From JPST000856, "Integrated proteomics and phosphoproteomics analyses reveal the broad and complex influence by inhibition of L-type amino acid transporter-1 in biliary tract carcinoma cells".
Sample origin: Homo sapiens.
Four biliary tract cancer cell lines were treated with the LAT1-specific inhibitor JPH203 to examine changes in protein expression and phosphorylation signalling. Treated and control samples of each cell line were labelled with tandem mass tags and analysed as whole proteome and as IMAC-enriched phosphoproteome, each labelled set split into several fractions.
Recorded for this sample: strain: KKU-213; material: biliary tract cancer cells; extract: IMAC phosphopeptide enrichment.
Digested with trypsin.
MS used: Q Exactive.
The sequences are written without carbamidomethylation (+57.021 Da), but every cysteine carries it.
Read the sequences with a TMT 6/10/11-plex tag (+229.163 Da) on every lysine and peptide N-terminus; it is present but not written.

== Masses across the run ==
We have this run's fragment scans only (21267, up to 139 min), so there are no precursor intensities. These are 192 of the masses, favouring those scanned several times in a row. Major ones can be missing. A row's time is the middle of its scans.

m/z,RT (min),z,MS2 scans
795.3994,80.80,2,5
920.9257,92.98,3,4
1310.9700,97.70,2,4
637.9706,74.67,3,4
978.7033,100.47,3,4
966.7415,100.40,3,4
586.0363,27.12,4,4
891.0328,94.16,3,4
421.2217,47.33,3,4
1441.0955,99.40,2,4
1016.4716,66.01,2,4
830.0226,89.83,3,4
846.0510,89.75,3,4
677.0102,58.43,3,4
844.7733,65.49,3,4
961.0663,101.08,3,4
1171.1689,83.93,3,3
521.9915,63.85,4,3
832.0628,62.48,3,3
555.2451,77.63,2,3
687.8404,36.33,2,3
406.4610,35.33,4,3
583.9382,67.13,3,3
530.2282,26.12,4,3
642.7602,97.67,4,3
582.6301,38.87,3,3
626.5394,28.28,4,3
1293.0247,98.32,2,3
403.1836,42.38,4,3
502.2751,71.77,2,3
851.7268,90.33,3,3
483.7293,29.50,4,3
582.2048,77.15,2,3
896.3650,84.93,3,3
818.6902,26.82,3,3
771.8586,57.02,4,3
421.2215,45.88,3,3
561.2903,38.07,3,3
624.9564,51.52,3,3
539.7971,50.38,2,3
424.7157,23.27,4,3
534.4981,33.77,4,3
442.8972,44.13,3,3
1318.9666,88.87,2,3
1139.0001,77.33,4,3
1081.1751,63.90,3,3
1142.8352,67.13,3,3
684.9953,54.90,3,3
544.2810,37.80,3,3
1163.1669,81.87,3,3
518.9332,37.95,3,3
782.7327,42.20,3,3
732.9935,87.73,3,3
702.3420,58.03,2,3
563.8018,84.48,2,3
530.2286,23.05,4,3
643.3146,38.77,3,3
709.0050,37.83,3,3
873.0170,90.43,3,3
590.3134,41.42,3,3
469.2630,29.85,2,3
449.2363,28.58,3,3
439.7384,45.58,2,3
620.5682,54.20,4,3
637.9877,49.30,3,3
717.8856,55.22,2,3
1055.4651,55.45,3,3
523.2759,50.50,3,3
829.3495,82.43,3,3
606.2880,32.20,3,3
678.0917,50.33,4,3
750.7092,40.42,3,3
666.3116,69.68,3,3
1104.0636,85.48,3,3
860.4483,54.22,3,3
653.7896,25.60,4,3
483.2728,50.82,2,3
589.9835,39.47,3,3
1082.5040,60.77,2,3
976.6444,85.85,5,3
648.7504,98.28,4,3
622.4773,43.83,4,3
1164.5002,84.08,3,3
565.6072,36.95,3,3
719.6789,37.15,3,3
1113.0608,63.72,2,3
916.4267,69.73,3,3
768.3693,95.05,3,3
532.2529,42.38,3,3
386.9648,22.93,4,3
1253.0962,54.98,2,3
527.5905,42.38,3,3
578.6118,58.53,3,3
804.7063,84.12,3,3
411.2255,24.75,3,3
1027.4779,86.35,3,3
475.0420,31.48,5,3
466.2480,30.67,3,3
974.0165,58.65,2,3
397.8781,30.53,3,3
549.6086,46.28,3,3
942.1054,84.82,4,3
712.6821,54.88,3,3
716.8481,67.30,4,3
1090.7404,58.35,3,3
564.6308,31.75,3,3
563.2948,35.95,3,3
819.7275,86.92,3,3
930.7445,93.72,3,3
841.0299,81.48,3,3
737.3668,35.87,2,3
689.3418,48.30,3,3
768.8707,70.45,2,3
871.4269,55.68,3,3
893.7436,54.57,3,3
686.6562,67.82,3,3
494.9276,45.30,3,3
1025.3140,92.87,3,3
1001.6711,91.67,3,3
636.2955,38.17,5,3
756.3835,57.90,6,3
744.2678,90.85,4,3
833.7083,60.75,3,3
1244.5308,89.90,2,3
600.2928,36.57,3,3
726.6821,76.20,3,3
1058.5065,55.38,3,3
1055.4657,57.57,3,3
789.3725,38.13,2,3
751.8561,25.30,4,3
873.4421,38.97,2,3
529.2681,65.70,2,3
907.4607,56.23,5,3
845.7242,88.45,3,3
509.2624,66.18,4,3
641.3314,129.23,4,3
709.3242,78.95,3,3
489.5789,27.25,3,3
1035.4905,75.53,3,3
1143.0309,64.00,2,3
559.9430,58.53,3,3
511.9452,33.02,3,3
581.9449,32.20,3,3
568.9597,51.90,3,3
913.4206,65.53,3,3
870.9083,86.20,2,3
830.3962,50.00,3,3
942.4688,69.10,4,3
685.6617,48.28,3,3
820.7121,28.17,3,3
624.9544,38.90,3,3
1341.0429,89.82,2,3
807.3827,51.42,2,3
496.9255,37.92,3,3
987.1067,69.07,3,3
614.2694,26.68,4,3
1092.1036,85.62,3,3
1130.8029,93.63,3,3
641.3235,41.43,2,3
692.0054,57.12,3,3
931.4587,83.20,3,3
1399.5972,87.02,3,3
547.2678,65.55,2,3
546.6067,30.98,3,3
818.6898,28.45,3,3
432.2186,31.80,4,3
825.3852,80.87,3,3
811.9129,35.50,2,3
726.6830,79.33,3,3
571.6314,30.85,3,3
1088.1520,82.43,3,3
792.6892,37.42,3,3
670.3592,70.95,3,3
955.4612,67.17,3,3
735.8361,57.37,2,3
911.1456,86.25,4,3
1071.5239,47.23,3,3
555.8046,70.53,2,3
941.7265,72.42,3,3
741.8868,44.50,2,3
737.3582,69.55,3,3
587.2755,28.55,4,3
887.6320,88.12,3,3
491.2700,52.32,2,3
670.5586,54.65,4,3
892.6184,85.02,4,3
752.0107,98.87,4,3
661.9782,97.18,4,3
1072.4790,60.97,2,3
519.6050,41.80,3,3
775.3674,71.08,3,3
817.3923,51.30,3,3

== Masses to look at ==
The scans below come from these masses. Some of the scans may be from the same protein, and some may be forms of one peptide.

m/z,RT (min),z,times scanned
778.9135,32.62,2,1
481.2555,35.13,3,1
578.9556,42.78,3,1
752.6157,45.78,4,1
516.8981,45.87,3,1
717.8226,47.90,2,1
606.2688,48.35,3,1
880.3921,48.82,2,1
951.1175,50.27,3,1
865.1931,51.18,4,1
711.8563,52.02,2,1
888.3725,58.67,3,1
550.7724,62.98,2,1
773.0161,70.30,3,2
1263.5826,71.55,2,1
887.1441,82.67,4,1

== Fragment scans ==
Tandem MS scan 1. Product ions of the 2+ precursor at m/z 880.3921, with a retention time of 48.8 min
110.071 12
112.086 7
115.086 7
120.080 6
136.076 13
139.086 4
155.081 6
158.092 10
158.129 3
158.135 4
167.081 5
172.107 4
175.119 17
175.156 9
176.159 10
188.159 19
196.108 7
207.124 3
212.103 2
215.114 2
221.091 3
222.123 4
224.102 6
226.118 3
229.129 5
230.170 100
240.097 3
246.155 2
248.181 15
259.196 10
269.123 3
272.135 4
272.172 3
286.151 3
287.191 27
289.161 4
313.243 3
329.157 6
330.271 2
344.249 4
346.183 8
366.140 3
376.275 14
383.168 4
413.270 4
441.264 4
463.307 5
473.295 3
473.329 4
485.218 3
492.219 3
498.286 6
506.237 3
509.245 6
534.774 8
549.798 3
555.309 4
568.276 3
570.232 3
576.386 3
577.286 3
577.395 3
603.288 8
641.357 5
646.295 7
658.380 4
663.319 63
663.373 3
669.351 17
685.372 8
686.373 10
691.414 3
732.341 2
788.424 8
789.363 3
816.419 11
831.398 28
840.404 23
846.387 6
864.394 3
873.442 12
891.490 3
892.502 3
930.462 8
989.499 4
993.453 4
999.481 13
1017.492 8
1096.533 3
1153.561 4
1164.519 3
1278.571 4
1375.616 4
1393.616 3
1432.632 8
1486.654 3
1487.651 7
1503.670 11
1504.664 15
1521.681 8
Candidate sequences:
#1 GPGGGNFGGS[Phospho]PGYGGGR [near certain]
From: Heterogeneous nuclear ribonucleoproteins A2/B1 (HNRNPA2B1, P22626)
Peak identities:
112.09	imm R-NH3
120.08	imm F
136.08	imm Y
155.08	PG internal
158.09	y1-NH3
175.12	y1
212.10	PGG internal
215.11	y2-NH3
221.09	GY internal
230.17	cleaved tag
259.20	a1
269.12	PGGG internal
272.14	y3-NH3
287.19	b1
289.16	y3
329.16	y4-NH3
346.18	y4
383.17	PGGGN internal
413.27	a3
441.26	b3
492.22	y5-NH3
498.29	b4
509.25	y5
555.31	b5
641.36	a6
646.30	y7-NH3
663.32	y7
669.35	b6
732.34	y8-H3PO4
788.42	a7
789.36	y9-H3PO4
816.42	b7
831.40	precursor-H3PO4(2+)
846.39	y10-H3PO4
873.44	b8
930.46	b9
993.45	y11-H3PO4
999.48	b10-H3PO4
1096.53	b11-H3PO4
1153.56	b12-H3PO4
1164.52	y13-H3PO4
1375.62	y16-H3PO4

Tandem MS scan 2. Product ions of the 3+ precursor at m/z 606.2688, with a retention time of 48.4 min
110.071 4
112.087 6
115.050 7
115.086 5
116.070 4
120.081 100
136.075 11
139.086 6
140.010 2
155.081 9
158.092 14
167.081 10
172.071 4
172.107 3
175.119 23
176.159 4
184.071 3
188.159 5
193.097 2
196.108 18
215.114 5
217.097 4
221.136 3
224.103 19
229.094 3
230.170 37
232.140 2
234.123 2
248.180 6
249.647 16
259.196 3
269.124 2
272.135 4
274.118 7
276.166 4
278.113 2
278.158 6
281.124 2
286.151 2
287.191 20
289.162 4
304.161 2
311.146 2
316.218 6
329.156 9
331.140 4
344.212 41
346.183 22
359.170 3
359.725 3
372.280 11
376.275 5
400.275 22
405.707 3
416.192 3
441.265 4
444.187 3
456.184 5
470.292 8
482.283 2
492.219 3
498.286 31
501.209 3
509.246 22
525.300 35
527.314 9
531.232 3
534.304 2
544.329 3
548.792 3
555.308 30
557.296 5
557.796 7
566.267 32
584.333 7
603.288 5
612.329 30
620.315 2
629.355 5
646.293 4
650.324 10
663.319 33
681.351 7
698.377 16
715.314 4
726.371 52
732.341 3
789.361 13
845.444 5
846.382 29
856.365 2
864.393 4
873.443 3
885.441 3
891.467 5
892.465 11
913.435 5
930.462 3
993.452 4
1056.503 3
Compared with scan 1, this peptide measures about 57.01 Da heavier. Recurring here: scan 1's b1, y1, y3, y4, y5 and y7. Shifted by that mass: that scan's b3 to 498.29 (b4 here), b4 to 555.31 (b5 here), b5 to 612.33 (b6 here), b6 to 726.37 (b7 here), b7 to 873.44 (b8 here).
Candidate sequences:
#1 GGPGGGNFGGS[Phospho]PGYGGGR [near certain]
From: Heterogeneous nuclear ribonucleoproteins A2/B1 (HNRNPA2B1, P22626)
Peak identities:
112.09	imm R-NH3
115.05	GG internal
120.08	imm F
136.08	imm Y
155.08	GP internal
158.09	y1-NH3
172.07	GN internal
175.12	y1
215.11	y2-NH3
229.09	GGN internal
230.17	cleaved tag
232.14	y2
259.20	a1
269.12	GPGG internal
272.14	y3-NH3
278.11	GYG internal
287.19	b1
289.16	y3
316.22	a2
329.16	y4-NH3
344.21	b2
346.18	y4
441.27	b3
470.29	a4
492.22	y5-NH3
498.29	b4
509.25	y5
527.31	a5
555.31	b5
566.27	y6
584.33	a6
612.33	b6
646.29	y7-NH3
663.32	y7
698.38	a7
726.37	b7
732.34	y8-H3PO4
789.36	y9-H3PO4
845.44	a8
846.38	y10-H3PO4
873.44	b8
913.44	b9-NH3
930.46	b9
993.45	y11-H3PO4
1056.50	b11-H3PO4

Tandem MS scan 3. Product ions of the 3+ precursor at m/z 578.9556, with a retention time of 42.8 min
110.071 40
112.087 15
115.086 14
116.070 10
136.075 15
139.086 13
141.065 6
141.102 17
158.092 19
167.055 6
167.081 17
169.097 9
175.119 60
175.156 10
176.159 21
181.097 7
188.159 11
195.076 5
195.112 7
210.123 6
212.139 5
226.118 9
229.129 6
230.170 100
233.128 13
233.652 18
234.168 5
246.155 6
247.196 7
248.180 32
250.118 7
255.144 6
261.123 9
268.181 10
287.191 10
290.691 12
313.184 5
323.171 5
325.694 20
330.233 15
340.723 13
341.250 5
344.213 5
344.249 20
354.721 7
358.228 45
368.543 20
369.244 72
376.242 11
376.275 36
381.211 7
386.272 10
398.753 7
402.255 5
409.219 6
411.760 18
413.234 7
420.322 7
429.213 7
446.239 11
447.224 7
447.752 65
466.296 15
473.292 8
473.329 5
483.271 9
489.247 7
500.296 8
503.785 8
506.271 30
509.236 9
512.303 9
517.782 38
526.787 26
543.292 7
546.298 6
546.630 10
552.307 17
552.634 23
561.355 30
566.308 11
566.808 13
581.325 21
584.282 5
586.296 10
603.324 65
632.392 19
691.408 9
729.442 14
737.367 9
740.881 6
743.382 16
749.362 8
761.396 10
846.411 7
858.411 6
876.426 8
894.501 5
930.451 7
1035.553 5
Candidate sequences:
#1 RPPQADAS[Phospho]PPYAR [near certain]
From: Zinc finger protein 219 (ZNF219, Q9P2Y4)
Peak identities:
112.09	imm R-NH3
136.08	imm Y
158.09	y1-NH3
175.12	y1
229.13	y2-NH3
230.17	cleaved tag
233.65	b2-NH3(2+)
246.16	y2
290.69	b3(2+)
323.17	PPQ internal
354.72	b4(2+)
386.27	b1
409.22	y3
429.21	PPYA internal
447.75	b6(2+)
466.30	b2-NH3
483.27	b7(2+)
489.25	y4-NH3
506.27	y4
509.24	PPQAD internal
517.78	b8-H3PO4(2+)
546.30	precursor-H3PO4(3+)
546.63	precursor-H3PO4(3+) 13C
566.31	b9-H3PO4(2+)
566.81	b9-H3PO4(2+) 13C
586.30	y5-NH3
603.32	y5
691.41	b4-NH3
743.38	y7-H3PO4
858.41	y8-H3PO4
894.50	b6

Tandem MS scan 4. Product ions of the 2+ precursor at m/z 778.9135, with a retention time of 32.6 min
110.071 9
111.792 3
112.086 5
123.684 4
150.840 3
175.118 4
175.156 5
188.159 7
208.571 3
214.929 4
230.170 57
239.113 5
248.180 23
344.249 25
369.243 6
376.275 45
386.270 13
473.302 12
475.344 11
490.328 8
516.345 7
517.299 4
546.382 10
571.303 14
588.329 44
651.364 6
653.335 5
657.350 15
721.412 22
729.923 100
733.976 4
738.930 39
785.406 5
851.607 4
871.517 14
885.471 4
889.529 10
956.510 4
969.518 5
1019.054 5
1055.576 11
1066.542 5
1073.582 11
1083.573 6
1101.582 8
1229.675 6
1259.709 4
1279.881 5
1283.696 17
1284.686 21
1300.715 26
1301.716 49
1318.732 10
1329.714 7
Candidate sequences:
#1 RSDS[Phospho]QQAVK [near certain]
From: Sorting nexin-17 (SNX17, Q15036)
Peak identities:
112.09	imm R-NH3
230.17	cleaved tag
376.28	y1
386.27	b1
473.30	b2
475.34	y2
546.38	y3
571.30	b3-NH3
588.33	b3
657.35	b4-H3PO4
729.92	precursor-H3PO4(2+)
785.41	b5-H3PO4
871.52	y6-H3PO4
1073.58	y8-H3PO4
1083.57	b8-H3PO4

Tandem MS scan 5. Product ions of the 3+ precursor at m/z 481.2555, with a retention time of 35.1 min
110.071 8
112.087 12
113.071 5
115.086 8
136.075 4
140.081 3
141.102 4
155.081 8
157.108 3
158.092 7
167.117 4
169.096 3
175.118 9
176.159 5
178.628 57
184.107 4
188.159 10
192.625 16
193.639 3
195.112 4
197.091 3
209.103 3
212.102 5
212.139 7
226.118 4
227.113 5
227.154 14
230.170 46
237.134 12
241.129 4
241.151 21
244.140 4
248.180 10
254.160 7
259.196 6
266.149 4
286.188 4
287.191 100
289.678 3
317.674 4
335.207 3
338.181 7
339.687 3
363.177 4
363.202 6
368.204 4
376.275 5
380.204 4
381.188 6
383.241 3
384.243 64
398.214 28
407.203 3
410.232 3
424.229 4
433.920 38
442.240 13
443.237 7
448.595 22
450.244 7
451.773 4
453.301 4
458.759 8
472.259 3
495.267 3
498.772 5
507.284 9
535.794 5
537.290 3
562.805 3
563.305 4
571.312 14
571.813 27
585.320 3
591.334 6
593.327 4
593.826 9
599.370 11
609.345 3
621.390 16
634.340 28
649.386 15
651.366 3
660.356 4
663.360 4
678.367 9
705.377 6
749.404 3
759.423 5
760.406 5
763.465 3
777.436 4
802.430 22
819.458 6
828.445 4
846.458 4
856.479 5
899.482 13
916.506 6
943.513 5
Candidate sequences:
#1 GPPPAPRPTS[Phospho]R [very likely]
#2 GPPPAPRPT[Phospho]SR [long shot]
Localization is not certain.
From: RNA-binding protein FXR2 (FXR2, P51116)
Peak identities (best match):
112.09	imm R-NH3
157.11	y1-H2O
158.09	y1-NH3
175.12	y1
230.17	cleaved tag
244.14	y2-H3PO4
259.20	a1
266.15	PPA internal
287.19	b1
363.20	PPPA internal
384.24	b2
442.24	y4-H3PO4
448.60	precursor-H3PO4(3+)
451.77	b7(2+)
453.30	a3
621.39	a5
649.39	b5

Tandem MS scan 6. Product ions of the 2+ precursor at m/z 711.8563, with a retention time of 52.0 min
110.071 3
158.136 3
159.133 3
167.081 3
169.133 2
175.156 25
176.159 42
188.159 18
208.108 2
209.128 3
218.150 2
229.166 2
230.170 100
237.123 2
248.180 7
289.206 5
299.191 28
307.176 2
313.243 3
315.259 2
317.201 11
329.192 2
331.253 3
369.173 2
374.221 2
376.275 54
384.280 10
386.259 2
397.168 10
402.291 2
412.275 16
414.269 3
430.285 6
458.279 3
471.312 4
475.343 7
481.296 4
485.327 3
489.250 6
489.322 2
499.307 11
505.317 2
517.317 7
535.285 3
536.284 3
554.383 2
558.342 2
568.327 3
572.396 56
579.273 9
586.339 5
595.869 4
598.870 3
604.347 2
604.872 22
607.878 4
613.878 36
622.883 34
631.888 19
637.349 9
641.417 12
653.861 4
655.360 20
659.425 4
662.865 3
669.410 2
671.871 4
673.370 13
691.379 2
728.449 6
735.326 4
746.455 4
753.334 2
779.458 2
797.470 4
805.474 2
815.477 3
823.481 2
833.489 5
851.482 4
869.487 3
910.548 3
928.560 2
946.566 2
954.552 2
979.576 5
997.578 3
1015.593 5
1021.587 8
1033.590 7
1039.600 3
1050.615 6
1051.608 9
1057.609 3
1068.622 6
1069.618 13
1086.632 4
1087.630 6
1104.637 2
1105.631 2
Candidate sequences:
#1 S[Phospho]LSSS[Phospho]PVK [very likely]
#2 S[Phospho]LSS[Phospho]SPVK [long shot]
Localization is not certain.
From: Cdc42 effector protein 4 (CDC42EP4, Q9H3Q1)
Peak identities (best match):
230.17	cleaved tag
369.17	a1
376.28	y1
397.17	b1
412.28	b2-H3PO4
475.34	y2
499.31	b3-H3PO4
554.38	y3-H2O
572.40	y3
579.27	b3-H2O
586.34	b4-H3PO4
641.42	y4-H3PO4
662.87	precursor-H3PO4(2+)
728.45	y5-H3PO4
753.33	b5-H3PO4
815.48	y6-H3PO4
928.56	y7-H3PO4

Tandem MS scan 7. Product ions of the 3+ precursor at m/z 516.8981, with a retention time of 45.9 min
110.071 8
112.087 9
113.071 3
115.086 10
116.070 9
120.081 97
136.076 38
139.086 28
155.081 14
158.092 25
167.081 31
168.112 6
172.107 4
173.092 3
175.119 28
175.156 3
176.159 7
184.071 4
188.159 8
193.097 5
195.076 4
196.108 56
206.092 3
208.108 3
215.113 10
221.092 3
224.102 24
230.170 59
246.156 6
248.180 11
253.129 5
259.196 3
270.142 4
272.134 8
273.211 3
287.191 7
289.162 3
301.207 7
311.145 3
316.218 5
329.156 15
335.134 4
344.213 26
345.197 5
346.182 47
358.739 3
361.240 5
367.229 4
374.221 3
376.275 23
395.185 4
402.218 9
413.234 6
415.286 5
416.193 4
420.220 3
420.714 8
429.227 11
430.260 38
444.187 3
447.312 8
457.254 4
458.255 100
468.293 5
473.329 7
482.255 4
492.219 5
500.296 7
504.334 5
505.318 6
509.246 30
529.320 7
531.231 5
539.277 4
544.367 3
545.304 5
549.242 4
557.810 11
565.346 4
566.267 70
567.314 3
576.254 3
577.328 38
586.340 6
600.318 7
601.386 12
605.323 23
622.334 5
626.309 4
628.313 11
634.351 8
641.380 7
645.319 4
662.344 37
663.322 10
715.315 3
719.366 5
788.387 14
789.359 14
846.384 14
Compared with scan 1, this peptide measures about 211.10 Da lighter. The peaks in common include that scan's b1, y1, y3, y4, y5 and y7. Moved by the same mass: scan 1's b5 to 344.21 (b2 here), b6 to 458.26 (b3 here), b7 to 605.32 (b4 here), b8 to 662.34 (b5 here), b9 to 719.37 (b6 here).
Candidate sequences:
#1 GGNFGGS[Phospho]PGYGGGR [near certain]
From: Heterogeneous nuclear ribonucleoproteins A2/B1 (HNRNPA2B1, P22626)
Peak identities:
112.09	imm R-NH3
120.08	imm F
136.08	imm Y
155.08	PG internal
158.09	y1-NH3
175.12	y1
193.10	GY-CO internal
215.11	y2-NH3
221.09	GY internal
230.17	cleaved tag
259.20	a1
272.13	y3-NH3
287.19	b1
289.16	y3
316.22	a2
329.16	y4-NH3
335.13	GYGG internal
344.21	b2
346.18	y4
395.19	y9-H3PO4(2+)
430.26	a3
458.26	b3
492.22	y5-NH3
509.25	y5
549.24	y6-NH3
566.27	y6
577.33	a4
605.32	b4
634.35	a5
645.32	b5-NH3
662.34	b5
663.32	y7
719.37	b6
788.39	b7-H3PO4
789.36	y9-H3PO4
846.38	y10-H3PO4

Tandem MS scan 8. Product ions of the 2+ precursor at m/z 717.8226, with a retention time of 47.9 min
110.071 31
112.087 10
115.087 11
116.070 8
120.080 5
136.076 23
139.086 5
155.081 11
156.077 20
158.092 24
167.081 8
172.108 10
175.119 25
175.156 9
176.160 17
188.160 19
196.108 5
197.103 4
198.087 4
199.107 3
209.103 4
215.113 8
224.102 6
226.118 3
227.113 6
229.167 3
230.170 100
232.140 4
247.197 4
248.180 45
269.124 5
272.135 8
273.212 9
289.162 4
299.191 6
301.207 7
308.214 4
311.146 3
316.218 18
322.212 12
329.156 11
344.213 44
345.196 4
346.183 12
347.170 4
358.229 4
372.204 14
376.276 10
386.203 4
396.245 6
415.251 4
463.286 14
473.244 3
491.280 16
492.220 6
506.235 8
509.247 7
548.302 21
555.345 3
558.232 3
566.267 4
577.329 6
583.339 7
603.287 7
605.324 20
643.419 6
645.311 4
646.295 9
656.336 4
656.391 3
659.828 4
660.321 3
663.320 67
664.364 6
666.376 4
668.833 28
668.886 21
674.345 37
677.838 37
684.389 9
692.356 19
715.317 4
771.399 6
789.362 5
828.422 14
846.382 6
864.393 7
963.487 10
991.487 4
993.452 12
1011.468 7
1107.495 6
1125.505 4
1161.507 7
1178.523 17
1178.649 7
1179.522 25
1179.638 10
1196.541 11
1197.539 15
Compared with scan 7, the neutral mass is about 114.04 Da lighter. The peaks in common include that scan's y1, y3, y4, y5, y6 and y7. Moved by the same mass: that scan's b3 to 344.21 (b1 here), b4 to 491.28 (b2 here), b5 to 548.30 (b3 here), b6 to 605.32 (b4 here).
Candidate sequences:
#1 NFGGS[Phospho]PGYGGGR [near certain]
From: Heterogeneous nuclear ribonucleoproteins A2/B1 (HNRNPA2B1, P22626)
Peak identities:
112.09	imm R-NH3
120.08	imm F
136.08	imm Y
158.09	y1-NH3
175.12	y1
215.11	y2-NH3
230.17	cleaved tag
232.14	y2
272.14	y3-NH3
289.16	y3
316.22	a1
329.16	y4-NH3
344.21	b1
346.18	y4
463.29	a2
491.28	b2
492.22	y5-NH3
509.25	y5
548.30	b3
566.27	y6
577.33	a4
605.32	b4
646.30	y7-NH3
663.32	y7
668.83	precursor-H3PO4(2+)
674.35	b5-H3PO4
771.40	b6-H3PO4
789.36	y9-H3PO4
828.42	b7-H3PO4
846.38	y10-H3PO4
991.49	b8-H3PO4
993.45	y11-H3PO4

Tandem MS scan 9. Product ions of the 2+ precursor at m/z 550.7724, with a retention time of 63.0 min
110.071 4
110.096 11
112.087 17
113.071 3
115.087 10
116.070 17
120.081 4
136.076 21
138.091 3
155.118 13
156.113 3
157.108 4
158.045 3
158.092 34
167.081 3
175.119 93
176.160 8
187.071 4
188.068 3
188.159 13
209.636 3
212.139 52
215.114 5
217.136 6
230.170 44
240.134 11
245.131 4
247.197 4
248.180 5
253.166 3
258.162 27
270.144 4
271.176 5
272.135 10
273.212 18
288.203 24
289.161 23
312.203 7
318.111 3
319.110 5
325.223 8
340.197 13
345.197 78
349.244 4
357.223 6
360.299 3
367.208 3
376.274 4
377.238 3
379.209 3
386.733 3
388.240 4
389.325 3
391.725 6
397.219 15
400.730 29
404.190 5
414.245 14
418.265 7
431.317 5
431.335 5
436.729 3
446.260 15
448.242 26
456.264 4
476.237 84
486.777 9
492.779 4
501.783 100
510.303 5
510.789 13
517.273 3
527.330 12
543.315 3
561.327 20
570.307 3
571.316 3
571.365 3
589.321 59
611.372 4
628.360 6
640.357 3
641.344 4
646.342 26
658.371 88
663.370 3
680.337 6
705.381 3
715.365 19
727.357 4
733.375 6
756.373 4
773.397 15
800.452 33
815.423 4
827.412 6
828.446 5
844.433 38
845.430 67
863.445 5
Candidate sequences:
#1 DMLGS[Phospho]LR [near certain]
From: Cdc42 effector protein 4 (CDC42EP4, Q9H3Q1)
Peak identities:
112.09	imm R-NH3
157.11	y1-H2O
158.09	y1-NH3
175.12	y1
217.14	ML-CO internal
230.17	cleaved tag
245.13	ML internal
271.18	y2-NH3
288.20	y2
345.20	b1
357.22	y3-H3PO4
414.25	y4-H3PO4
448.24	a2
476.24	b2
501.78	precursor-H3PO4(2+)
527.33	y5-H3PO4
561.33	a3
589.32	b3
646.34	b4
658.37	y6-H3PO4
715.37	b5-H3PO4
828.45	b6-H3PO4

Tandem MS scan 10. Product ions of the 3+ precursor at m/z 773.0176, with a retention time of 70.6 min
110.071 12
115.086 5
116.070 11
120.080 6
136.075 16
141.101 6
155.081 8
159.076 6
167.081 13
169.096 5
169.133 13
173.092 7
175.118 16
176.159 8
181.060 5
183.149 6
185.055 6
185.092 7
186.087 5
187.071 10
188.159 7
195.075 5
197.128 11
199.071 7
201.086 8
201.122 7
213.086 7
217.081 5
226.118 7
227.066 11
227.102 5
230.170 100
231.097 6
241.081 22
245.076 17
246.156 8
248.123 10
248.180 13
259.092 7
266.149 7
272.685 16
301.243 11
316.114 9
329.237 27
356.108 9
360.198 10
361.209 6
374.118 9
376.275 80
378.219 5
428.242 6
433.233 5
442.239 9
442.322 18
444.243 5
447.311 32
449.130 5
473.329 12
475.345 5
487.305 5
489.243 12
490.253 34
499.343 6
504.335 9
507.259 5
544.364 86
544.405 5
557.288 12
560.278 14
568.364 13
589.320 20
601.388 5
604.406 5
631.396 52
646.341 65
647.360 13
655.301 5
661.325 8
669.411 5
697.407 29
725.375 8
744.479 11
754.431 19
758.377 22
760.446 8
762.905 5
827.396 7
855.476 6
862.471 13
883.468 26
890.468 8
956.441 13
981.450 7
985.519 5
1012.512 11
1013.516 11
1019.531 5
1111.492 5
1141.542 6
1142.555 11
Candidate sequences:
#1 MEVGPFSTGQES[Phospho]PTAENAR [very likely]
From: Ribosomal biogenesis protein LAS1L (LAS1L, Q9Y4W2)
Peak identities:
120.08	imm F
175.12	y1
230.17	cleaved tag
246.16	y2
360.20	y3
361.21	b1
489.24	y4
490.25	b2
560.28	y5
589.32	b3
646.34	b4
661.33	y6
758.38	y7
827.40	y8-H3PO4
862.47	a6
890.47	b6
956.44	y9-H3PO4

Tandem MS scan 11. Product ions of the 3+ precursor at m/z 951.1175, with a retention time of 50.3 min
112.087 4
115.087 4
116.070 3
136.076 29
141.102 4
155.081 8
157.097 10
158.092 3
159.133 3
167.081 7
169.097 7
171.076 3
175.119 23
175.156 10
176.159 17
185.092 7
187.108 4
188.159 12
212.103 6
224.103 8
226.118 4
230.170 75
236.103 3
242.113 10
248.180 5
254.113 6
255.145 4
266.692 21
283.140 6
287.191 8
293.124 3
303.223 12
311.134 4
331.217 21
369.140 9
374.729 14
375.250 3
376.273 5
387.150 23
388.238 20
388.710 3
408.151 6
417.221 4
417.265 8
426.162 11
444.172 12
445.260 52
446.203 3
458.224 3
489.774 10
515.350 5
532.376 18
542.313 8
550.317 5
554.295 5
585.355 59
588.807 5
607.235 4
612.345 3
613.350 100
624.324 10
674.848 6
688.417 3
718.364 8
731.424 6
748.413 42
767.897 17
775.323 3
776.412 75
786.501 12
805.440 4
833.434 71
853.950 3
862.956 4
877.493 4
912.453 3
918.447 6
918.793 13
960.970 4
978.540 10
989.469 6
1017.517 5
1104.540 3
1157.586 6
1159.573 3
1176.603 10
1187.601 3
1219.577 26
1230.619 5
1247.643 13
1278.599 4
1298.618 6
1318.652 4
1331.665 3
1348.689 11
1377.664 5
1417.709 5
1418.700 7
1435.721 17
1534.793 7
Candidate sequences:
#1 TGGPAYGPSSDVSTAS[Phospho]ETESEKR [near certain]
From: RNA-binding protein FXR2 (FXR2, P51116)
Peak identities:
112.09	imm R-NH3
136.08	imm Y
141.10	PA-CO internal
155.08	GP internal
157.10	PS-CO internal
158.09	y1-NH3
167.08	PS-H2O internal
169.10	PA internal
175.12	y1
185.09	PS internal
187.11	VS internal
212.10	GGP internal
224.10	GPS-H2O internal
226.12	GPA internal
230.17	cleaved tag
242.11	GPS internal
266.69	y2(2+)
283.14	GGPA internal
303.22	a1
331.22	b1
374.73	y4(2+)
387.15	PSSD internal
388.24	b2
417.27	a3
445.26	b3
489.77	y6(2+)
515.35	y2-NH3
532.38	y2
542.31	b4
554.30	y7(2+)
585.36	a5
588.81	y8-H3PO4(2+)
613.35	b5
624.32	y9-H3PO4(2+)
674.85	y10-H3PO4(2+)
718.36	y11-H3PO4(2+)
731.42	y4-NH3
748.41	a6
767.90	y12-H3PO4(2+)
776.41	b6
805.44	a7
833.43	b7
877.49	y5
960.97	y16-H3PO4(2+)
978.54	y6
1017.52	b9
1104.54	b10
1176.60	y8-H3PO4
1219.58	b11
1247.64	y9-H3PO4
1318.65	b12
1348.69	y10-H3PO4
1435.72	y11-H3PO4
1534.79	y12-H3PO4

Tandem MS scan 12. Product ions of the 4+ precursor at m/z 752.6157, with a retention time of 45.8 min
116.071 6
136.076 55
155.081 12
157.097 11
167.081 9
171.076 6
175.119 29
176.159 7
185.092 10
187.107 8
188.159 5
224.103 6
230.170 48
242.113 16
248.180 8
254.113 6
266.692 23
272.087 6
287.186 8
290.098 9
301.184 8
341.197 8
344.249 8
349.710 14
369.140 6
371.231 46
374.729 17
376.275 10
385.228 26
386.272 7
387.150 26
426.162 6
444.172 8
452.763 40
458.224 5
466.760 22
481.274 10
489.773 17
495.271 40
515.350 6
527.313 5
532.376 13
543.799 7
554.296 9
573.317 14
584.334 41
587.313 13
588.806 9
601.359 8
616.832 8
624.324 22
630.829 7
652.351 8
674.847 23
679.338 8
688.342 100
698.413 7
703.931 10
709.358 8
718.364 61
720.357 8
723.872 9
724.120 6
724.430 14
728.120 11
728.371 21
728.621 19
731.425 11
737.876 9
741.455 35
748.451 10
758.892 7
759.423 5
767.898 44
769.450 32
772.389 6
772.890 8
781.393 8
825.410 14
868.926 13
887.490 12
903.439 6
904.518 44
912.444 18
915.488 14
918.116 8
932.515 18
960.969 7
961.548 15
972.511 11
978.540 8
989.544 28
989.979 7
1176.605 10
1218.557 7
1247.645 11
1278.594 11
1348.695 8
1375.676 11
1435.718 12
Against scan 11, the neutral mass is about 156.10 Da heavier. The peaks in common include scan 11's y1, y2, y2(2+), y4(2+), y6, y6(2+) and y7(2+). Shifted by that mass: that scan's b3 to 601.36 (b4 here), b4 to 698.41 (b5 here), b5 to 769.45 (b6 here), b6 to 932.52 (b7 here), b11 to 1375.68 (b12 here).
Candidate sequences:
#1 RTGGPAYGPSSDVSTAS[Phospho]ETESEKR [near certain]
From: RNA-binding protein FXR2 (FXR2, P51116)
Peak identities:
136.08	imm Y
155.08	GP internal
157.10	PS-CO internal
167.08	PS-H2O internal
175.12	y1
185.09	PS internal
187.11	VS internal
224.10	GPS-H2O internal
230.17	cleaved tag
242.11	GPS internal
266.69	y2(2+)
272.09	SSD-H2O internal
290.10	SSD internal
301.18	b4(2+)
341.20	b5-NH3(2+)
349.71	b5(2+)
374.73	y4(2+)
385.23	b6(2+)
386.27	b1
387.15	PSSD internal
466.76	b7(2+)
489.77	y6(2+)
495.27	b8(2+)
515.35	y2-NH3
527.31	b3-NH3
532.38	y2
543.80	b9(2+)
554.30	y7(2+)
584.33	b4-NH3
587.31	b10(2+)
588.81	y8-H3PO4(2+)
601.36	b4
624.32	y9-H3PO4(2+)
630.83	b11(2+)
674.85	y10-H3PO4(2+)
679.34	b12-H2O(2+)
688.34	b12(2+)
698.41	b5
718.36	y11-H3PO4(2+)
728.12	precursor-H3PO4(4+)
728.37	precursor-H3PO4(4+) 13C
728.62	precursor-H3PO4(4+) 13C2
731.43	y4-NH3
737.88	b13(2+)
741.46	a6
748.45	y4
767.90	y12-H3PO4(2+)
769.45	b6
772.39	b14-H2O(2+)
772.89	b14-H2O(2+) 13C
781.39	b14(2+)
825.41	y13-H3PO4(2+)
868.93	y14-H3PO4(2+)
904.52	a7
912.44	y15-H3PO4(2+)
915.49	b7-NH3
932.52	b7
960.97	y16-H3PO4(2+)
972.51	b8-NH3
978.54	y6
1176.61	y8-H3PO4
1247.65	y9-H3PO4
1348.70	y10-H3PO4
1375.68	b12
1435.72	y11-H3PO4

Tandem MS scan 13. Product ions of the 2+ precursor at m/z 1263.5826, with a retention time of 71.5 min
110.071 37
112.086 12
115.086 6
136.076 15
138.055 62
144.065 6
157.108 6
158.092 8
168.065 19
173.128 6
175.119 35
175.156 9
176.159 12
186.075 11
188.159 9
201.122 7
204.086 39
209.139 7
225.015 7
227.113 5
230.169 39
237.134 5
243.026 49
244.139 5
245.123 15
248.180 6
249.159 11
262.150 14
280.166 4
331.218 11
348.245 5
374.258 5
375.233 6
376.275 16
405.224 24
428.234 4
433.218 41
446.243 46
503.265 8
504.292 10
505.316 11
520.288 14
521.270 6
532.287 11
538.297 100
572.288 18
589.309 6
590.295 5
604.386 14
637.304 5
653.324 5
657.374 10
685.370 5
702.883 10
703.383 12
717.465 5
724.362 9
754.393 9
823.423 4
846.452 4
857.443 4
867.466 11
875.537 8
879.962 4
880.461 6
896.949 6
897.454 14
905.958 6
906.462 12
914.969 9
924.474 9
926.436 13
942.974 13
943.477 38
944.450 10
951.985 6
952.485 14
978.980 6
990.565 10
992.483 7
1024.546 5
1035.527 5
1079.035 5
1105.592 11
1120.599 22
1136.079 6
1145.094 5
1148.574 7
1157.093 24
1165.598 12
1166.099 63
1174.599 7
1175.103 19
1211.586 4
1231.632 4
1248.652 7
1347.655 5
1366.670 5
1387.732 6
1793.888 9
Candidate sequences:
#1 TDGS[Phospho]IS[Phospho]GDRQPVTVADYISR [near certain]
From: RNA-binding protein FXR2 (FXR2, P51116)
Peak identities:
112.09	imm R-NH3
136.08	imm Y
157.11	y1-H2O
158.09	y1-NH3
175.12	y1
230.17	cleaved tag
244.14	y2-H2O
245.12	y2-NH3
262.15	y2
331.22	b1
375.23	y3
428.23	b2-H2O
446.24	b2
503.27	b3
520.29	y4-H2O
521.27	y4-NH3
538.30	y4
572.29	b4-H3PO4
653.32	y5
685.37	b5-H3PO4
702.88	y12(2+)
703.38	y12(2+) 13C
724.36	y6
823.42	y7
879.96	y16-H3PO4(2+)
880.46	y16-H3PO4(2+) 13C
906.46	y8-H2O
924.47	y8
1120.60	y10
1231.63	y11-NH3
1248.65	y11
1387.73	y12-NH3

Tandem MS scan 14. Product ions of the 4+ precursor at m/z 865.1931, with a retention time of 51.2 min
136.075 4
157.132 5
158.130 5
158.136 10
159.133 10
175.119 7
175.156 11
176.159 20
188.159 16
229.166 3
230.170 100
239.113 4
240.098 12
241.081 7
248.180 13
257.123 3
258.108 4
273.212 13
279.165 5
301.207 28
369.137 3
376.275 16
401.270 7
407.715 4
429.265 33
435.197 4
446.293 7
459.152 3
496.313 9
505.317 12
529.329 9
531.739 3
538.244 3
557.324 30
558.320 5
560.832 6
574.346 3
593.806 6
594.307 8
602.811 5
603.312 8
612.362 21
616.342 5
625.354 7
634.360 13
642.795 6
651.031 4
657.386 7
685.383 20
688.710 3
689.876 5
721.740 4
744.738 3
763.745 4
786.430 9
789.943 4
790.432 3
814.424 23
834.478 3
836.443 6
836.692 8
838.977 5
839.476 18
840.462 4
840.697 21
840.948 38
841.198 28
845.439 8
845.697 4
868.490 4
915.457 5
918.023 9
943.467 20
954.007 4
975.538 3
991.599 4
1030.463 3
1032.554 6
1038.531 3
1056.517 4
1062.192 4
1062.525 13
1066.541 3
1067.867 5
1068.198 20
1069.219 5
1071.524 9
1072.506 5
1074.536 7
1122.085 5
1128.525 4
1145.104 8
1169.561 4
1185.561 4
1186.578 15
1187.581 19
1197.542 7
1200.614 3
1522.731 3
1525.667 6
Candidate sequences:
#1 AQQQEEQGS[Phospho]VNDVKEEEKEEK [near certain]
From: Ribosomal biogenesis protein LAS1L (LAS1L, Q9Y4W2)
Peak identities:
230.17	cleaved tag
273.21	a1
301.21	b1
376.28	y1
401.27	a2
429.27	b2
496.31	y4(2+)
505.32	y2
529.33	a3
557.32	b3
560.83	y5(2+)
612.36	y9(3+)
625.35	y6(2+)
634.36	y3
657.39	a4
685.38	b4
689.88	y7(2+)
721.74	y12(3+)
786.43	a5
814.42	b5
840.70	precursor-H3PO4(4+)
840.95	precursor-H3PO4(4+) 13C
841.20	precursor-H3PO4(4+) 13C2
943.47	b6
1071.52	b7

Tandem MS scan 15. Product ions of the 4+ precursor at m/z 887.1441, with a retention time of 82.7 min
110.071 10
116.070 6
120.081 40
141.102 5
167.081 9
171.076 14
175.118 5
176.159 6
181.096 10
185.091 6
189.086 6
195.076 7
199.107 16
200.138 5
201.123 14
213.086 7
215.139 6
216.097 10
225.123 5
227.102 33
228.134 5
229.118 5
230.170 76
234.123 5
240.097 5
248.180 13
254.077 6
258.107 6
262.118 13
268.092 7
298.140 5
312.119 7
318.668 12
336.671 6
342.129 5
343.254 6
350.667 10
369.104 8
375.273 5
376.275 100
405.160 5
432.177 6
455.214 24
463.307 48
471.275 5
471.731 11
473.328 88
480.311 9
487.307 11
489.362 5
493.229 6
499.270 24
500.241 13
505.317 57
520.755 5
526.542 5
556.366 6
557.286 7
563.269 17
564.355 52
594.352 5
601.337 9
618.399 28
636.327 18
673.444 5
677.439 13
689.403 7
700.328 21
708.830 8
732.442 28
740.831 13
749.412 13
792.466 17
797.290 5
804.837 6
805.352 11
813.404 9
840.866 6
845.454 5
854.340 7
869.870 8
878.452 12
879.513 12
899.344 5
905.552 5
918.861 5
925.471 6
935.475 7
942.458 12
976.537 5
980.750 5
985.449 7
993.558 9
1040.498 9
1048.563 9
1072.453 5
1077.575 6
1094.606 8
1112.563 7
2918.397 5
Candidate sequences:
#1 M[Oxidation]ADHLEGLS[Phospho]S[Phospho]DDEETSTDITNFNLEK [very likely]
From: PAX3- and PAX7-binding protein 1 (PAXBP1, Q9Y5B6)
Peak identities:
110.07	imm H
120.08	imm F
230.17	cleaved tag
350.67	b4(2+)
376.28	y1
405.16	TSTD internal
471.73	b6(2+)
487.31	y2-H2O
499.27	b3-CH4SO
500.24	b7(2+)
505.32	y2
563.27	b3
618.40	y3
636.33	b4-CH4SO
700.33	b4
732.44	y4
749.41	b5-CH4SO
813.40	b5
854.34	b13-H3PO4(2+)
878.45	b6-CH4SO
879.51	y5
918.86	b14-H3PO4(2+)
935.48	y14(2+)
942.46	b6
976.54	y6-NH3
993.56	y6
1048.56	b8-CH4SO
1077.58	y7-NH3
1094.61	y7
1112.56	b8

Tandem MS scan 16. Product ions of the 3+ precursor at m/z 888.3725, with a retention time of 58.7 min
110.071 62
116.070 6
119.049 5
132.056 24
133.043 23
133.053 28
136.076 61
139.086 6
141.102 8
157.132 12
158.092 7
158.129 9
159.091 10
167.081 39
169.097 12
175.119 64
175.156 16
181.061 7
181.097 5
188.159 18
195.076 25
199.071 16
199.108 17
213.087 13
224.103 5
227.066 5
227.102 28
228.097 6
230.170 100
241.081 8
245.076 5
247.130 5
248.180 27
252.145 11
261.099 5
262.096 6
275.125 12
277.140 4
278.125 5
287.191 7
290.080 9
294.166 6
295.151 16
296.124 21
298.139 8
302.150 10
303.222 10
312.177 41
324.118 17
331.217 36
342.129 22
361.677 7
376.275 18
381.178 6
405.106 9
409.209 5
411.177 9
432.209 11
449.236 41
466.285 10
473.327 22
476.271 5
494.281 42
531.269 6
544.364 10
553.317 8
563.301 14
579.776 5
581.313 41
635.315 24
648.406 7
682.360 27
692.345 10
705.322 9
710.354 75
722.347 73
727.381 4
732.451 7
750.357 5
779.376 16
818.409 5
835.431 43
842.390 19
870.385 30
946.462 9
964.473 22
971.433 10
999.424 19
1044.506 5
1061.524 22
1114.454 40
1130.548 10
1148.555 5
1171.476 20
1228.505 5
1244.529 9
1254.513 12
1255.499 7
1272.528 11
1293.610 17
Candidate sequences:
#1 TYSECEDGTYS[Phospho]PEISWHHR [near certain]
From: Phosphatidylserine synthase 1 (PTDSS1, P48651)
Peak identities:
110.07	imm H
133.04	imm C(cam)
136.08	imm Y
158.09	y1-NH3
159.09	imm W
175.12	y1
199.11	PE-CO internal
227.07	ED-H2O internal
227.10	PE internal
230.17	cleaved tag
245.08	ED internal
247.13	HH-CO internal
275.13	HH internal
290.08	EC internal
294.17	y2-H2O
295.15	y2-NH3
303.22	a1
312.18	y2
331.22	b1
361.68	y5(2+)
405.11	CED internal
411.18	SWH internal
432.21	y3-NH3
449.24	y3
466.29	a2
476.27	b2-H2O
494.28	b2
531.27	y8(2+)
553.32	a3
563.30	b3-H2O
581.31	b3
635.32	y4
682.36	a4
692.35	b4-H2O
705.32	y5-NH3
710.35	b4
722.35	y5
750.36	PEISWH internal
818.41	y6-NH3
835.43	y6
842.39	a5
870.39	b5
946.46	y7-H2O
964.47	y7
971.43	a6
999.42	b6
1044.51	y8-NH3
1061.52	y8
1114.45	b7
1130.55	y9-H3PO4
1171.48	b8
1244.53	a9
1254.51	b9-H2O
1272.53	b9
1293.61	y10-H3PO4

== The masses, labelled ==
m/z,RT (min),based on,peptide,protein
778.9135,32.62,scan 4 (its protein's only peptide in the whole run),RSDS[Phospho]QQAVK,SNX17 (rests on one peptide)
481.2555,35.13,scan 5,GPPPAPRPTS[Phospho]R (site uncertain),FXR2
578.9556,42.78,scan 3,RPPQADAS[Phospho]PPYAR,ZNF219
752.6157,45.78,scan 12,RTGGPAYGPSSDVSTAS[Phospho]ETESEKR,FXR2
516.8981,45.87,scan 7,GGNFGGS[Phospho]PGYGGGR,HNRNPA2B1
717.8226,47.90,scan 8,NFGGS[Phospho]PGYGGGR,HNRNPA2B1
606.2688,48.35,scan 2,GGPGGGNFGGS[Phospho]PGYGGGR,HNRNPA2B1
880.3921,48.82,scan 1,GPGGGNFGGS[Phospho]PGYGGGR,HNRNPA2B1
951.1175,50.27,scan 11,TGGPAYGPSSDVSTAS[Phospho]ETESEKR,FXR2
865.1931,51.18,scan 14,AQQQEEQGS[Phospho]VNDVKEEEKEEK,LAS1L
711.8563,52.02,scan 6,S[Phospho]LSSS[Phospho]PVK (site uncertain),CDC42EP4
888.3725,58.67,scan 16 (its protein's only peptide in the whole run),TYSECEDGTYS[Phospho]PEISWHHR,PTDSS1 (rests on one peptide)
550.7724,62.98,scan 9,DMLGS[Phospho]LR,CDC42EP4
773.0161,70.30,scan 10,MEVGPFSTGQES[Phospho]PTAENAR,LAS1L
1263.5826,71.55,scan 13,TDGS[Phospho]IS[Phospho]GDRQPVTVADYISR,FXR2
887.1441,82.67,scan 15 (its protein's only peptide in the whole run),M[Oxidation]ADHLEGLS[Phospho]S[Phospho]DDEETSTDITNFNLEK,PAXBP1 (rests on one peptide)

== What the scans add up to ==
- Scans 1, 2, 7 and 8: 4 peptides of Heterogeneous nuclear ribonucleoproteins A2/B1 (HNRNPA2B1, P22626). These scans cover residues 249-266 of its 353 residues.
- Scans 5, 11, 12 and 13: 4 peptides of RNA-binding protein FXR2 (FXR2, P51116). These scans cover residues 437-460, 491-501 and 598-617 of its 673 residues.
- Scans 6 and 9: 2 peptides of Cdc42 effector protein 4 (CDC42EP4, Q9H3Q1). These scans cover residues 101-107 and 138-145 of its 356 residues.
- Scans 10 and 14: 2 peptides of Ribosomal biogenesis protein LAS1L (LAS1L, Q9Y4W2). These scans cover residues 552-572 and 606-624 of its 734 residues.